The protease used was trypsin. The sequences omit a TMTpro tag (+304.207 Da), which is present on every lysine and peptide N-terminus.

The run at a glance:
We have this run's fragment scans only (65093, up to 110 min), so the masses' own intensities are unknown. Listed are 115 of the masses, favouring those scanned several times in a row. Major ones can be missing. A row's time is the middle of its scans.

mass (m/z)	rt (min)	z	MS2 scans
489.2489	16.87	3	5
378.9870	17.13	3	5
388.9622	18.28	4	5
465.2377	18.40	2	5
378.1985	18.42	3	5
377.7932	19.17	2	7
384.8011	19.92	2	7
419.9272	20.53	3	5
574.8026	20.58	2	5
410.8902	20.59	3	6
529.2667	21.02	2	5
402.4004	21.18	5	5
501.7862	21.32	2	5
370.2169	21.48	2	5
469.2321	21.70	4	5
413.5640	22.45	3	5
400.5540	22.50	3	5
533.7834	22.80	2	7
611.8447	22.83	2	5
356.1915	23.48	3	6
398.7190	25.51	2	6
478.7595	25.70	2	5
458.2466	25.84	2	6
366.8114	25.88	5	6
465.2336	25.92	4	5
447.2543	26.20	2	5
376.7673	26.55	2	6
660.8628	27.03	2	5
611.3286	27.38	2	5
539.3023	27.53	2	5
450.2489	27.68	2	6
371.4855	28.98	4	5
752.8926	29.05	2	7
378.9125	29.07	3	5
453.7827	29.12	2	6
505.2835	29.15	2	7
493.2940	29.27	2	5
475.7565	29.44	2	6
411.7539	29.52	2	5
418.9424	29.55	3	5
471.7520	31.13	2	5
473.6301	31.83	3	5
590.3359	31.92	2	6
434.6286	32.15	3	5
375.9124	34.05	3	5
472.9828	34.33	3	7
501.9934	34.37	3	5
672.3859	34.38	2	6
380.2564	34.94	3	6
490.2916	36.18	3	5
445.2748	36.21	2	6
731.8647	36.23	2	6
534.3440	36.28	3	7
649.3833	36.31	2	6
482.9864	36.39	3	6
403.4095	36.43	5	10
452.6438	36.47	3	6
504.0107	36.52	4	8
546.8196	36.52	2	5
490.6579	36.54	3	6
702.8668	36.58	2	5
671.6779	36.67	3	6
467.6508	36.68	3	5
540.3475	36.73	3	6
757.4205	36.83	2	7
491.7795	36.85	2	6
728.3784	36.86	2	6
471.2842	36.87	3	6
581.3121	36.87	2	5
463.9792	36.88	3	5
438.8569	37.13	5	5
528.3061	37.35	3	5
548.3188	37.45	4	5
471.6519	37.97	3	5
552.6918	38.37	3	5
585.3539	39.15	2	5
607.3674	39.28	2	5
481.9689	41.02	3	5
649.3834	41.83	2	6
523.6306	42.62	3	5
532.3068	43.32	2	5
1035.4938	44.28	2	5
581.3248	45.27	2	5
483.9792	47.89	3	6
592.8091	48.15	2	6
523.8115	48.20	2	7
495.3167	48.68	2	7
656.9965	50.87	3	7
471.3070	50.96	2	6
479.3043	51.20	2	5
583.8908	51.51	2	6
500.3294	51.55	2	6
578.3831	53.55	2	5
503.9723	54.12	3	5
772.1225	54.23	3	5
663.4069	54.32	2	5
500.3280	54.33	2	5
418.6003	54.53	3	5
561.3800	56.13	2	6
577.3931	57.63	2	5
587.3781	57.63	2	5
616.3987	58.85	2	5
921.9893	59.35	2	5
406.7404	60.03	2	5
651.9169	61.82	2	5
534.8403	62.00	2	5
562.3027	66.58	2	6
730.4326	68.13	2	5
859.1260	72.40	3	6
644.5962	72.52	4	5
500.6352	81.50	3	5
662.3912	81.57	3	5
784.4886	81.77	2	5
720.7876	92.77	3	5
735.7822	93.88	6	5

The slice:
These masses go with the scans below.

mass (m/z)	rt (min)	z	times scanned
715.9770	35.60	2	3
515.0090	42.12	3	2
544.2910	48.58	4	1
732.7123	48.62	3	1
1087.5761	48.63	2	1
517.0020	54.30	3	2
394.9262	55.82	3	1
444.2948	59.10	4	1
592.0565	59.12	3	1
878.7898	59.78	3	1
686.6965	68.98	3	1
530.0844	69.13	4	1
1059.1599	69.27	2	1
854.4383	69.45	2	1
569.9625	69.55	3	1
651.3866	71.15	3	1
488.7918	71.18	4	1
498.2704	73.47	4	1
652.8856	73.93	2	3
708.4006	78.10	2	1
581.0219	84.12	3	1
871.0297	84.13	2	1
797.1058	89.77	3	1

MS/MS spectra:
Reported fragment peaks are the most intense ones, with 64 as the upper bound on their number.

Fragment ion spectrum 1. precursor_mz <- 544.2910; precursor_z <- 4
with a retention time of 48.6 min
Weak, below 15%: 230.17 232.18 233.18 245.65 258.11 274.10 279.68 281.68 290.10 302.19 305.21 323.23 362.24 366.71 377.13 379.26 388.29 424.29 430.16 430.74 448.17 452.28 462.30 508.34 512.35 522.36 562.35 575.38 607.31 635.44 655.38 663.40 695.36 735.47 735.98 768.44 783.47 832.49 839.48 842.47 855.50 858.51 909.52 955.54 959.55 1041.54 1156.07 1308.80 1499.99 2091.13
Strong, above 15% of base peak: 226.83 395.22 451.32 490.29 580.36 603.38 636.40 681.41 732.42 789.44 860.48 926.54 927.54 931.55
Top candidate: GQIEGAVSSSDASTEK - firm, 99%
Fragment annotation: y1 (451.32), y2 (580.36), y3 (681.41), y4 (768.44), y5 (839.48), y7 (1041.54), b1 (362.24), b2 (490.29), b3 (603.38), b4 (732.42), b5 (789.44), b6 (860.48), b7 (959.55), y2-H2O (562.35), y2-H2O++ (281.68), y3-H2O (663.40), b6-H2O (842.47), a2 (462.30), a3 (575.38), a6 (832.49), a7 (931.55), internal-EGA (258.11), internal-SDA (274.10), internal-SSD (290.10), internal-SSSD (377.13), intact tag (305.21)

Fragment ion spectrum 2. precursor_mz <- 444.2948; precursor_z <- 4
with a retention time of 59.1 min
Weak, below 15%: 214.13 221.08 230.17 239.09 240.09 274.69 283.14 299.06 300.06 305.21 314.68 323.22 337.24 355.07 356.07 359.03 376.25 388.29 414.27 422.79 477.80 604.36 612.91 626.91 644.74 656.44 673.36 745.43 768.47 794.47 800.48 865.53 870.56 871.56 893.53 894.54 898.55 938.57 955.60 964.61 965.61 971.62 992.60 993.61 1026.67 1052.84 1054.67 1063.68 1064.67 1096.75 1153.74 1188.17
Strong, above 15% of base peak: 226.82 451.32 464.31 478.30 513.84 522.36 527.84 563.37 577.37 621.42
Top candidate: VIRPGQVVVAK - firm, 99%
Fragment annotation: y1 (451.32), y2 (522.36), y3 (621.42), b3++ (337.24), b5++ (414.27), b6 (955.60), b6++ (478.30), b7 (1054.67), b7++ (527.84), b8 (1153.74), b8++ (577.37), b9++ (626.91), b3-NH3 (656.44), b6-NH3 (938.57), a7 (1026.67), internal-PGQ (283.14), intact tag (305.21)

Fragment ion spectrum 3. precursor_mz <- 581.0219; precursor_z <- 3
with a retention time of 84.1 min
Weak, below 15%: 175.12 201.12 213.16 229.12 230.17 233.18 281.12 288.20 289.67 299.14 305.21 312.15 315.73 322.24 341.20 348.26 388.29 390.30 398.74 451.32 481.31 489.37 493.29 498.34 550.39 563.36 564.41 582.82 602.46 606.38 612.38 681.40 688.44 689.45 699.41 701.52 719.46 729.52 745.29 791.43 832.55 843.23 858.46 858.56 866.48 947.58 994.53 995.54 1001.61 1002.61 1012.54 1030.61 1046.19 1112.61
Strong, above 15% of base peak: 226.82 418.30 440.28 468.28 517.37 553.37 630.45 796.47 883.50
Top candidate: LVLVESPSNPLLR - firm, 99%
Fragment annotation: y1 (175.12), y2 (288.20), y4 (498.34), y5 (612.38), y6 (699.41), y7 (796.47), y7++ (398.74), y8 (883.50), y9 (1012.54), b1 (418.30), b2 (517.37), b3 (630.45), b4 (729.52), b5 (858.56), y4-NH3 (481.31), y8-NH3 (866.48), y9-H2O (994.53), a1 (390.30), a2 (489.37), a3 (602.46), a4 (701.52), internal-VE-CO (201.12), internal-VL (213.16), internal-VE (229.12), internal-PSN-H2O (281.12), internal-PSN (299.14), intact tag (305.21)

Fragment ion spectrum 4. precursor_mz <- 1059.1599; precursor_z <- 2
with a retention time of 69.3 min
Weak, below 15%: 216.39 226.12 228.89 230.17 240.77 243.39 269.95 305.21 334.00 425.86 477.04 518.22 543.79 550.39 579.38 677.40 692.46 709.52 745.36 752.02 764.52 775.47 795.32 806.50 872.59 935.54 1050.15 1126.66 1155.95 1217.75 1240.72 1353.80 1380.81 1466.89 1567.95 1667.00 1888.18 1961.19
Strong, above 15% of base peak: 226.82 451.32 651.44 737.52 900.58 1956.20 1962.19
Top candidate: KYPENILTVK - firm, 99%
Fragment annotation: y1 (451.32), y2 (550.39), y3 (651.44), y4 (764.52), y8 (1217.75), y9 (1380.81), b1 (737.52), b2 (900.58), b5 (1240.72), b6 (1353.80), b6++ (677.40), b7 (1466.89), b8 (1567.95), b9 (1667.00), b8-H2O++ (775.47), a1 (709.52), a2 (872.59), parent-H2O++ (1050.15), intact tag (305.21)

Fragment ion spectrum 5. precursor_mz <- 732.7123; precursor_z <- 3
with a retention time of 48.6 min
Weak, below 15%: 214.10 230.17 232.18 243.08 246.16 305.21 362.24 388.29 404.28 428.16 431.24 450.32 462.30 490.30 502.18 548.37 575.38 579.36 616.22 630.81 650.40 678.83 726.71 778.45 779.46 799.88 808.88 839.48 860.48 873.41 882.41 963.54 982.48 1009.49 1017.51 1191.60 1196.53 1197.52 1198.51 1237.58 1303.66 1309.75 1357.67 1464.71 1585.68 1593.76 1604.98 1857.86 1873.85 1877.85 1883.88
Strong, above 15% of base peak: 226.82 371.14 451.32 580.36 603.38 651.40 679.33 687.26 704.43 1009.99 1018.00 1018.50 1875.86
Relative to scan 1, the neutral mass is about 21.98 Da heavier. Shared peaks include scan 1's b1, b2, b3, b6, y1, y2 and y5.
Top candidate: GQIEGAVSSSDASTEK, carrying a sodium ion in place of a proton (+21.982 Da) at an undetermined site - good, 90%
Fragment annotation: y1 (451.32), y2 (580.36), y5 (839.48), y9 (1237.58), y12 (1464.71), y13 (1593.76), b1 (362.24), b2 (490.30), b3 (603.38), b6 (860.48), a2 (462.30), a3 (575.38), parent-H2O+++ (726.71), intact tag (305.21)

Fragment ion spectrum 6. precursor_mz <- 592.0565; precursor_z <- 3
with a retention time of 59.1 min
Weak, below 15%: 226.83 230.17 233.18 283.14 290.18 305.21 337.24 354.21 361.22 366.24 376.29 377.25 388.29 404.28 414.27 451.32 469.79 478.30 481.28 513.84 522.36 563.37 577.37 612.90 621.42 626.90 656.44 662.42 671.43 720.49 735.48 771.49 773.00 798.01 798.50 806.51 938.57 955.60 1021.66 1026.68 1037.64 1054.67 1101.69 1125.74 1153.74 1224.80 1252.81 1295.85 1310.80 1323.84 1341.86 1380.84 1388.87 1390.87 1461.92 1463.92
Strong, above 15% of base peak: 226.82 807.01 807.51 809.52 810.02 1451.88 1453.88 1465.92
The same neutral mass as scan 2, at another charge and at about the same time. The peaks in common include that scan's b6++, b7, b8, b8++, b9++, y1, y2 and y3.
Top candidate: VIRPGQVVVAK - firm, 99%
Fragment annotation: y1 (451.32), y2 (522.36), y3 (621.42), y4 (720.49), y8 (1101.69), b1 (404.28), b3++ (337.24), b5++ (414.27), b6 (955.60), b6++ (478.30), b7 (1054.67), b8 (1153.74), b8++ (577.37), b9 (1252.81), b9++ (626.90), b10 (1323.84), b10++ (662.42), b3-NH3 (656.44), b4-NH3++ (377.25), b6-NH3 (938.57), b6-NH3++ (469.79), b7-NH3 (1037.64), a1 (376.29), a7 (1026.68), a8 (1125.74), a10 (1295.85), internal-PGQ (283.14), internal-PGQVV (481.28), intact tag (305.21)

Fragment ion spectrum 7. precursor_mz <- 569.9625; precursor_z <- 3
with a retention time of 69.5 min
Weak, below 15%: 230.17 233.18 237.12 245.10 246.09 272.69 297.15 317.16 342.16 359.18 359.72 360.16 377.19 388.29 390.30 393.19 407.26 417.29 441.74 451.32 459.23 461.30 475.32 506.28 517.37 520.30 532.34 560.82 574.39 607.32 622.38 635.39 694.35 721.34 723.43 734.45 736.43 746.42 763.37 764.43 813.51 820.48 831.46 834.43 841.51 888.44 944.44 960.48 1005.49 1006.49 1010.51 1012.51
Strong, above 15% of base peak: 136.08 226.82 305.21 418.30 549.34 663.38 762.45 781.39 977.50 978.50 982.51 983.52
Top candidate: LMNTYSSTLSMR - firm, 99%
Fragment annotation: y3 (393.19), y4 (506.28), y5 (607.32), y6 (694.35), y7 (781.39), y8 (944.44), b1 (418.30), b2 (549.34), b3 (663.38), b4 (764.43), y7-H2O (763.37), b4-H2O (746.42), a1 (390.30), a3 (635.39), a4 (736.43), Imm-Y (136.08), intact tag (305.21)

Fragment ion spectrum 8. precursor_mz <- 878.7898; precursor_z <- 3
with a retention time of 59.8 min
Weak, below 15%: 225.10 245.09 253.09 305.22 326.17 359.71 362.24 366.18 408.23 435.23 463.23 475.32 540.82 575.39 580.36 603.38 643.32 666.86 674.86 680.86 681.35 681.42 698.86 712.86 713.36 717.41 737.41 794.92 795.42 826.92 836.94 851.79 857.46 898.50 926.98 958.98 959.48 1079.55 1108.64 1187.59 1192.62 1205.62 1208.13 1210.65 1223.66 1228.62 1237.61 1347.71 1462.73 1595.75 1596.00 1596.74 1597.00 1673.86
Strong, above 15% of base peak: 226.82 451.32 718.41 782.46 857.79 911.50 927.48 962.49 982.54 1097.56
Top candidate: GLQDPM(+15.99)PIDHIDAETTEK - firm, 99%
Fragment annotation: y1 (451.32), y2 (580.36), y4 (782.46), y5 (911.50), y6 (982.54), y7 (1097.56), y8 (1210.65), y9 (1347.71), y10 (1462.73), y12++ (836.94), y14++ (958.98), b1 (362.24), b2 (475.32), b3 (603.38), b4 (718.41), b6 (962.49), b10++ (712.86), b12++ (826.92), y7-H2O (1079.55), y14-CH4SO++ (926.98), b6-CH4SO (898.50), b8-CH4SO (1108.64), b9-CH4SO (1223.66), a3 (575.39), parent-CH4SO+++ (857.46), internal-DH-CO (225.10), internal-PM(+15.99) (245.09), internal-DH (253.09), internal-PID (326.17), internal-IDH (366.18), internal-PIDH (463.23), intact tag (305.22), b10++ 13C (713.36), parent-CH4SO+++ 13C (857.79), y14-CH4SO++ 13C (927.48), y14++ 13C (959.48)

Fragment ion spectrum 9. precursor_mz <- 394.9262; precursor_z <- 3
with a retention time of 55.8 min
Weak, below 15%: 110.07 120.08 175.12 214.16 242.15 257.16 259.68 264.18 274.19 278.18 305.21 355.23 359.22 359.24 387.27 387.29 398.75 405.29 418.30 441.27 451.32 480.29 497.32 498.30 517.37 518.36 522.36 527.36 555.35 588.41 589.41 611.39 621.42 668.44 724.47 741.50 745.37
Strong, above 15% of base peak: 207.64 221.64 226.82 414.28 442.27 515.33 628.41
Top candidate: HILQIVR - tentative, 50%; else HLLQIVR - tentative, 50%
Fragment annotation (top candidate): y1 (175.12), y2 (274.19), y3 (387.27), y4 (515.33), y5 (628.41), y6 (741.50), b1 (442.27), b1++ (221.64), b2 (555.35), b2++ (278.18), b3 (668.44), b4++ (398.75), y2-NH3 (257.16), y4-H2O (497.32), y4-NH3 (498.30), y5-NH3 (611.39), y6-NH3 (724.47), a1 (414.28), a2 (527.36), internal-LQ-CO (214.16), internal-LQ (242.15), internal-ILQ (355.23), Imm-H (110.07), intact tag (305.21)

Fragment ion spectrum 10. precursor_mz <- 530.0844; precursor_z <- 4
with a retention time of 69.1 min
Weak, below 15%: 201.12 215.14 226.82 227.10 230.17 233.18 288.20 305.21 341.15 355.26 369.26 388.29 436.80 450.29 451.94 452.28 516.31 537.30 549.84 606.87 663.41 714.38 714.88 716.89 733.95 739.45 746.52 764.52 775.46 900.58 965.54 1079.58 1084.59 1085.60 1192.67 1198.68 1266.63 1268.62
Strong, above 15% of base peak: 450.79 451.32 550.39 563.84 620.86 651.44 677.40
Same neutral mass as scan 4, at another charge and at about the same time. Recurring here: that scan's b2, b6++, y1, y2, y3 and y4.
Top candidate: KYPENILTVK - firm, 99%
Fragment annotation: y1 (451.32), y2 (550.39), y3 (651.44), y4 (764.52), b1++ (369.26), b2 (900.58), b2++ (450.79), b4++ (563.84), b5++ (620.86), b6++ (677.40), b7++ (733.95), b8-H2O++ (775.46), internal-TV (201.12), internal-LT (215.14), internal-PE (227.10), internal-PEN (341.15), intact tag (305.21)

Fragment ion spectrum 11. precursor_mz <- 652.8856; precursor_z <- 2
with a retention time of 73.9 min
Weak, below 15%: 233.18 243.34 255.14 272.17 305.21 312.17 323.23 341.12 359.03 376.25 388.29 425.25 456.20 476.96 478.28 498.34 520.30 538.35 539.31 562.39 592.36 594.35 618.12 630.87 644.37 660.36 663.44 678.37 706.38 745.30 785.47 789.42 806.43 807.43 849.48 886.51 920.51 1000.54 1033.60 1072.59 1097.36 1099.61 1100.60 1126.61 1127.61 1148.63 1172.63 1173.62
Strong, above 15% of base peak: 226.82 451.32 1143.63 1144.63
Top candidate: NTWTLLPR - firm, 99%
Fragment annotation: y2 (272.17), y4 (498.34), y6 (785.47), y7 (886.51), b2 (520.30), b3 (706.38), b4 (807.43), b5 (920.51), b6 (1033.60), y2-NH3 (255.14), b4-H2O (789.42), parent-NH3++ (644.37), intact tag (305.21)

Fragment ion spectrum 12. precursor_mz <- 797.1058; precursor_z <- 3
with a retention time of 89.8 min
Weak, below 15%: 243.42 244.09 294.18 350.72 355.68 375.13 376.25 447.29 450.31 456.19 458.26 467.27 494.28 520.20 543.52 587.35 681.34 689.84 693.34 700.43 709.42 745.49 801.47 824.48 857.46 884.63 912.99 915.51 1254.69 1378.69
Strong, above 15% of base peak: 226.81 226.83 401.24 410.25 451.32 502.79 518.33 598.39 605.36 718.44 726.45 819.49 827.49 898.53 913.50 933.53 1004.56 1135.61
Top candidate: unassigned

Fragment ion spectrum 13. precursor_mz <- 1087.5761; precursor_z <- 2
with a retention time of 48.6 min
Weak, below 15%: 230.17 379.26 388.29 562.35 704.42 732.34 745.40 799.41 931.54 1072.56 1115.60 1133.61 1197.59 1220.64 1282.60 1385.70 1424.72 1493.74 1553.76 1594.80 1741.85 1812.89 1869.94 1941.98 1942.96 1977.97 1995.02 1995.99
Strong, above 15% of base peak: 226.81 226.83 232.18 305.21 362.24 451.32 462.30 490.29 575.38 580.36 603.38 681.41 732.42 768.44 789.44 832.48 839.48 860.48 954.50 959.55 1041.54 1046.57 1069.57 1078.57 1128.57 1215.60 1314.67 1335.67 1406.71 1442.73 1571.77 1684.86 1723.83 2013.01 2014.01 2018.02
The same neutral mass as scan 1, in a different charge state and at about the same time. Shared peaks include scan 1's b6, b7, y1, y2, y3, y4, y5 and y7.
Top candidate: GQIEGAVSSSDASTEK - firm, 99%
Fragment annotation: y1 (451.32), y2 (580.36), y3 (681.41), y4 (768.44), y5 (839.48), y6 (954.50), y7 (1041.54), y8 (1128.57), y9 (1215.60), y10 (1314.67), y11 (1385.70), y12 (1442.73), y13 (1571.77), y14 (1684.86), b1 (362.24), b2 (490.29), b3 (603.38), b4 (732.42), b5 (789.44), b6 (860.48), b7 (959.55), b8 (1046.57), b9 (1133.61), b10 (1220.64), b11 (1335.67), b12 (1406.71), b13 (1493.74), b14 (1594.80), b15 (1723.83), y2-H2O (562.35), y9-H2O (1197.59), y12-H2O (1424.72), y13-H2O (1553.76), b9-H2O (1115.60), a2 (462.30), a3 (575.38), a4 (704.42), a6 (832.48), parent-H2O++ (1078.57), intact tag (305.21)

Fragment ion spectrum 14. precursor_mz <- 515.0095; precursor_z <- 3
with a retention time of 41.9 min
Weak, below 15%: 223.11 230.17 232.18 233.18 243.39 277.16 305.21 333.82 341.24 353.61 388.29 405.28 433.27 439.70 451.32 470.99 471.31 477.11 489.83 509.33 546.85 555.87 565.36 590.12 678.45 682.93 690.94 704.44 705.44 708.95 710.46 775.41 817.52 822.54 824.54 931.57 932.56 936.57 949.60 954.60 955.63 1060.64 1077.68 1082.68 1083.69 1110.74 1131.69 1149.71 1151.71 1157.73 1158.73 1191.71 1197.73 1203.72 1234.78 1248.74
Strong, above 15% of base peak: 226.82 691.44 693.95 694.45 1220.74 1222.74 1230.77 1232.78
Top candidate: no reliable match

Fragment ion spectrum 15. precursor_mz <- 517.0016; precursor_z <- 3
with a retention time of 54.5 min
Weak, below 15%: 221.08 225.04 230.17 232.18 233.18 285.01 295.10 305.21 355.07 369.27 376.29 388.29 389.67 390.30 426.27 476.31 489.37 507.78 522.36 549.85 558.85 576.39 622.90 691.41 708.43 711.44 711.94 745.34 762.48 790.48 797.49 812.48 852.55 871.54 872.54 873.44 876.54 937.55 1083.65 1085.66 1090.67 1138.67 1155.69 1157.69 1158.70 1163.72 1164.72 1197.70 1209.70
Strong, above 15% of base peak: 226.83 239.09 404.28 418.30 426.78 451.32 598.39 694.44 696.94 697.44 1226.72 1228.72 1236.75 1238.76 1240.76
Top candidate: no reliable match

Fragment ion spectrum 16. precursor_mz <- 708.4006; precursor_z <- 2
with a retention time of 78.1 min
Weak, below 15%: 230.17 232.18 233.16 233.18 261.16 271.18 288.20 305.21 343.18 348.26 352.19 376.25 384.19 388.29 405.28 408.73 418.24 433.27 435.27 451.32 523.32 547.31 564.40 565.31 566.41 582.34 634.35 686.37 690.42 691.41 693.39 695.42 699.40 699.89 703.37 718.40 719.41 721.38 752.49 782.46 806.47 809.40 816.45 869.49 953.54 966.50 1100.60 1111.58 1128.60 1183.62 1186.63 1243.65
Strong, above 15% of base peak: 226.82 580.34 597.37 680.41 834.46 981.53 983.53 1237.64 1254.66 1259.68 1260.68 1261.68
Top candidate: QNSSLFFLR - firm, 99%
Fragment annotation: y2 (288.20), y3 (435.27), y4 (582.34), y5 (695.42), y6 (782.46), y7 (869.49), y8 (983.53), b1 (433.27), b2 (547.31), b3 (634.35), b4 (721.38), b5 (834.46), b6 (981.53), b7 (1128.60), y2-NH3 (271.18), y3-NH3 (418.24), y4-NH3 (565.31), y8-NH3 (966.50), b4-H2O (703.37), b5-H2O (816.45), b7-NH3 (1111.58), a1 (405.28), a5 (806.47), a6 (953.54), a7 (1100.60), parent-H2O++ (699.40), parent-NH3++ (699.89), intact tag (305.21)

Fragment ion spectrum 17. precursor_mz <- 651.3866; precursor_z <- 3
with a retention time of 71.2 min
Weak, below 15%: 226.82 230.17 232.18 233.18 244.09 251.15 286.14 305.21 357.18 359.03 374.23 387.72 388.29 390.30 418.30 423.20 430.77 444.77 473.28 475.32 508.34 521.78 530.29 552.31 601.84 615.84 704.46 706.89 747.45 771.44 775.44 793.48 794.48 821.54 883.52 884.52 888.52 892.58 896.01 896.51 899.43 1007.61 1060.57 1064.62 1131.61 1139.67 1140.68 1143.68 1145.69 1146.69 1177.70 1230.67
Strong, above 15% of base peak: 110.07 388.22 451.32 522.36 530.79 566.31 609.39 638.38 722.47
Top candidate: IGYHLGDAVLSAK - firm, 99%
Fragment annotation: y1 (451.32), y2 (522.36), y3 (609.39), y4 (722.47), y5 (821.54), y6 (892.58), y7 (1007.61), y8 (1064.62), y9 (1177.70), b1 (418.30), b2 (475.32), b3 (638.38), b4 (775.44), b4++ (388.22), b5 (888.52), b5++ (444.77), b6++ (473.28), b7 (1060.57), b7++ (530.79), b8 (1131.61), b8++ (566.31), b9 (1230.67), b9++ (615.84), y4-H2O (704.46), b7-H2O++ (521.78), b11-H2O++ (706.89), a1 (390.30), a4 (747.45), internal-GDA (244.09), internal-HL (251.15), internal-LGD (286.14), internal-LGDA (357.18), internal-HLGD (423.20), Imm-H (110.07), intact tag (305.21)

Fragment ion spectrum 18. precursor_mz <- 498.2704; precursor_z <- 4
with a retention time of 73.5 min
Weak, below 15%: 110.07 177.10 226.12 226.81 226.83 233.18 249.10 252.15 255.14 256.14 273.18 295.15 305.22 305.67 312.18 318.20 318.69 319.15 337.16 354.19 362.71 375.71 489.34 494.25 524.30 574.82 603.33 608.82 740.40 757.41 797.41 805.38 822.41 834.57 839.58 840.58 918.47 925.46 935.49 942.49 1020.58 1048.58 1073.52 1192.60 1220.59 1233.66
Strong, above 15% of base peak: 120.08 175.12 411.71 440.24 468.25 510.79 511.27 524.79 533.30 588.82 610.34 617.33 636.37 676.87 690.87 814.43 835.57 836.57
Top candidate: RMDDLLQGFVAQHR - firm, 99%
Fragment annotation: y1 (175.12), y2 (312.18), y3 (440.24), y4 (511.27), y4++ (256.14), y5 (610.34), y5++ (305.67), y6 (757.41), y7 (814.43), y8 (942.49), b3++ (354.19), b4 (822.41), b4++ (411.71), b5 (935.49), b5++ (468.25), b6 (1048.58), b6++ (524.79), b7++ (588.82), b8 (1233.66), b8++ (617.33), b9++ (690.87), b10++ (740.40), y2-NH3 (295.15), y4-NH3 (494.25), y7-NH3 (797.41), y8-NH3 (925.46), b4-NH3 (805.38), b5-NH3 (918.47), b8-NH3++ (608.82), a6 (1020.58), internal-AQH (337.16), Imm-H (110.07), Imm-F (120.08), intact tag (305.22)

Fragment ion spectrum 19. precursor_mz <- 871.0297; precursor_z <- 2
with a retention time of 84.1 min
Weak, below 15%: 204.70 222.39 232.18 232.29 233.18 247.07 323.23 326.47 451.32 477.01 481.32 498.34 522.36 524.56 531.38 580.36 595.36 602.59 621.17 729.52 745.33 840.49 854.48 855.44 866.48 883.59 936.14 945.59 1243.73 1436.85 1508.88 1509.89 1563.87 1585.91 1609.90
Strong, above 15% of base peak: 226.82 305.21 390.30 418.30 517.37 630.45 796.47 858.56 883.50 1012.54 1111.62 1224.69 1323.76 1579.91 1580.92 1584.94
Same neutral mass as scan 3, at another charge and at about the same time. Recurring here: that scan's b2, b3, b4, b5, y4, y7, y8 and y9.
Top candidate: LVLVESPSNPLLR - firm, 99%
Fragment annotation: y4 (498.34), y7 (796.47), y8 (883.50), y9 (1012.54), y10 (1111.62), y11 (1224.69), y12 (1323.76), b1 (418.30), b2 (517.37), b3 (630.45), b4 (729.52), b5 (858.56), b6 (945.59), b9 (1243.73), y4-NH3 (481.32), y5-NH3 (595.36), y8-NH3 (866.48), a1 (390.30), intact tag (305.21)

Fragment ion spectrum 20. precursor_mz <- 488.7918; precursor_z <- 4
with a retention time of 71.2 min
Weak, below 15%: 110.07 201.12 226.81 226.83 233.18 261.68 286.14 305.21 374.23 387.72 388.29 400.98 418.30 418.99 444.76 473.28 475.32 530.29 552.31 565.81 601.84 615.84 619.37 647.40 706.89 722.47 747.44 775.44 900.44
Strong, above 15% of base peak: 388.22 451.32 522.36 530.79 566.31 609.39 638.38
Same neutral mass as scan 17, in a different charge state and at about the same time. The peaks in common include that scan's b6++, b7++, b8++, b9++, y1, y2, y3 and y4.
Top candidate: IGYHLGDAVLSAK - firm, 99%
Fragment annotation: y1 (451.32), y2 (522.36), y2++ (261.68), y3 (609.39), y4 (722.47), b1 (418.30), b2 (475.32), b3 (638.38), b4 (775.44), b4++ (388.22), b5++ (444.76), b6++ (473.28), b7++ (530.79), b8++ (566.31), b9++ (615.84), b11-H2O++ (706.89), a4 (747.44), internal-LS (201.12), internal-LGD (286.14), Imm-H (110.07), intact tag (305.21)

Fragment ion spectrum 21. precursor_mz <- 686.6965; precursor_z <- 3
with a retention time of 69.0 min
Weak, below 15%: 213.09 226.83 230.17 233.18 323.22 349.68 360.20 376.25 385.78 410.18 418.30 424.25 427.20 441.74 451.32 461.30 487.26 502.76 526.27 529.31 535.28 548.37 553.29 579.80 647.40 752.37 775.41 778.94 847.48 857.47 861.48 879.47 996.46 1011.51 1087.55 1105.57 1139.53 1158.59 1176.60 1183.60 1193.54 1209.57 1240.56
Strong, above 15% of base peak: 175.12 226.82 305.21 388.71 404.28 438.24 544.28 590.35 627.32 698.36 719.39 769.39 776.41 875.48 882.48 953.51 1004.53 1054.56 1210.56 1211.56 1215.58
Top candidate: VGEEGVETALAATVHDR - firm, 99%
Fragment annotation: y1 (175.12), y3 (427.20), y4 (526.27), y5 (627.32), y6 (698.36), y6++ (349.68), y7 (769.39), y8 (882.48), y8++ (441.74), y9 (953.51), y10 (1054.56), y11 (1183.60), b1 (404.28), b2 (461.30), b3 (590.35), b4 (719.39), b5 (776.41), b6 (875.48), b7 (1004.53), b8 (1105.57), b9 (1176.60), y3-NH3 (410.18), y7-NH3 (752.37), b6-H2O (857.47), b8-H2O (1087.55), b9-H2O (1158.59), a6 (847.48), intact tag (305.21)

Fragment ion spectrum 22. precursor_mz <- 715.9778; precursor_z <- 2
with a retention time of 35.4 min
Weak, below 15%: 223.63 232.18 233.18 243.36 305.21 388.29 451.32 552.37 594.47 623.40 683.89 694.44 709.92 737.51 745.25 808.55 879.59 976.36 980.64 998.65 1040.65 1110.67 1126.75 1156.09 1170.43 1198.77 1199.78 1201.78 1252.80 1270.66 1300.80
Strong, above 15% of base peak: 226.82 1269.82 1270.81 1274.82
Top candidate: no peptide assigned

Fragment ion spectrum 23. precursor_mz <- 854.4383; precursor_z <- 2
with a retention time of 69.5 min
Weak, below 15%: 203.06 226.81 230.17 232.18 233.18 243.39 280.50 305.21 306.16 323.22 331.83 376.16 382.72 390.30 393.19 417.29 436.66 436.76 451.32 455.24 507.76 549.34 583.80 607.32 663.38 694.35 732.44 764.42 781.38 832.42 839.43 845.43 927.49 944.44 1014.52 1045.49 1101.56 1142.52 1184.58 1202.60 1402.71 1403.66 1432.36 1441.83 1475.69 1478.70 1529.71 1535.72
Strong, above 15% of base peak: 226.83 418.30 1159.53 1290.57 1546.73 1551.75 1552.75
Same neutral mass as scan 7, at another charge and at about the same time. Recurring here: scan 7's b2, b3, b4, y3, y5, y6, y7 and y8.
Top candidate: LMNTYSSTLSMR - firm, 99%
Fragment annotation: y2 (306.16), y3 (393.19), y5 (607.32), y6 (694.35), y7 (781.38), y8 (944.44), y9 (1045.49), y10 (1159.53), y11 (1290.57), b1 (418.30), b2 (549.34), b3 (663.38), b4 (764.42), b5 (927.49), b6 (1014.52), b7 (1101.56), b8 (1202.60), b10 (1402.71), y3-NH3 (376.16), y10-NH3 (1142.52), b8-H2O (1184.58), a1 (390.30), parent-H2O++ (845.43), intact tag (305.21)

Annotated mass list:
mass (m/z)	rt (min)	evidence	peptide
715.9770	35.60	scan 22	not assigned
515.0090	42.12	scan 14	not assigned
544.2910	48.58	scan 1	GQIEGAVSSSDASTEK
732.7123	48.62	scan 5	GQIEGAVSSSDASTEK, carrying a sodium ion in place of a proton (+21.982 Da) at an undetermined site
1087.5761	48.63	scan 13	GQIEGAVSSSDASTEK
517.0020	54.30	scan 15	not assigned
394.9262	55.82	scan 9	HILQIVR (I or L uncertain)
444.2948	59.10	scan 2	VIRPGQVVVAK
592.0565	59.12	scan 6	VIRPGQVVVAK
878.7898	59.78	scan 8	GLQDPM(+15.99)PIDHIDAETTEK
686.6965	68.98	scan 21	VGEEGVETALAATVHDR
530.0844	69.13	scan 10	KYPENILTVK
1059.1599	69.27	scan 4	KYPENILTVK
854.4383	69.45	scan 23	LMNTYSSTLSMR
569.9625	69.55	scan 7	LMNTYSSTLSMR
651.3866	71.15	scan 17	IGYHLGDAVLSAK
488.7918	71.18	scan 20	IGYHLGDAVLSAK
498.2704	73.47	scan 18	RMDDLLQGFVAQHR
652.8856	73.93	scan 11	NTWTLLPR
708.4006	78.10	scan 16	QNSSLFFLR
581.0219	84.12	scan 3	LVLVESPSNPLLR
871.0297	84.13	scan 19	LVLVESPSNPLLR
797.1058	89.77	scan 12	not assigned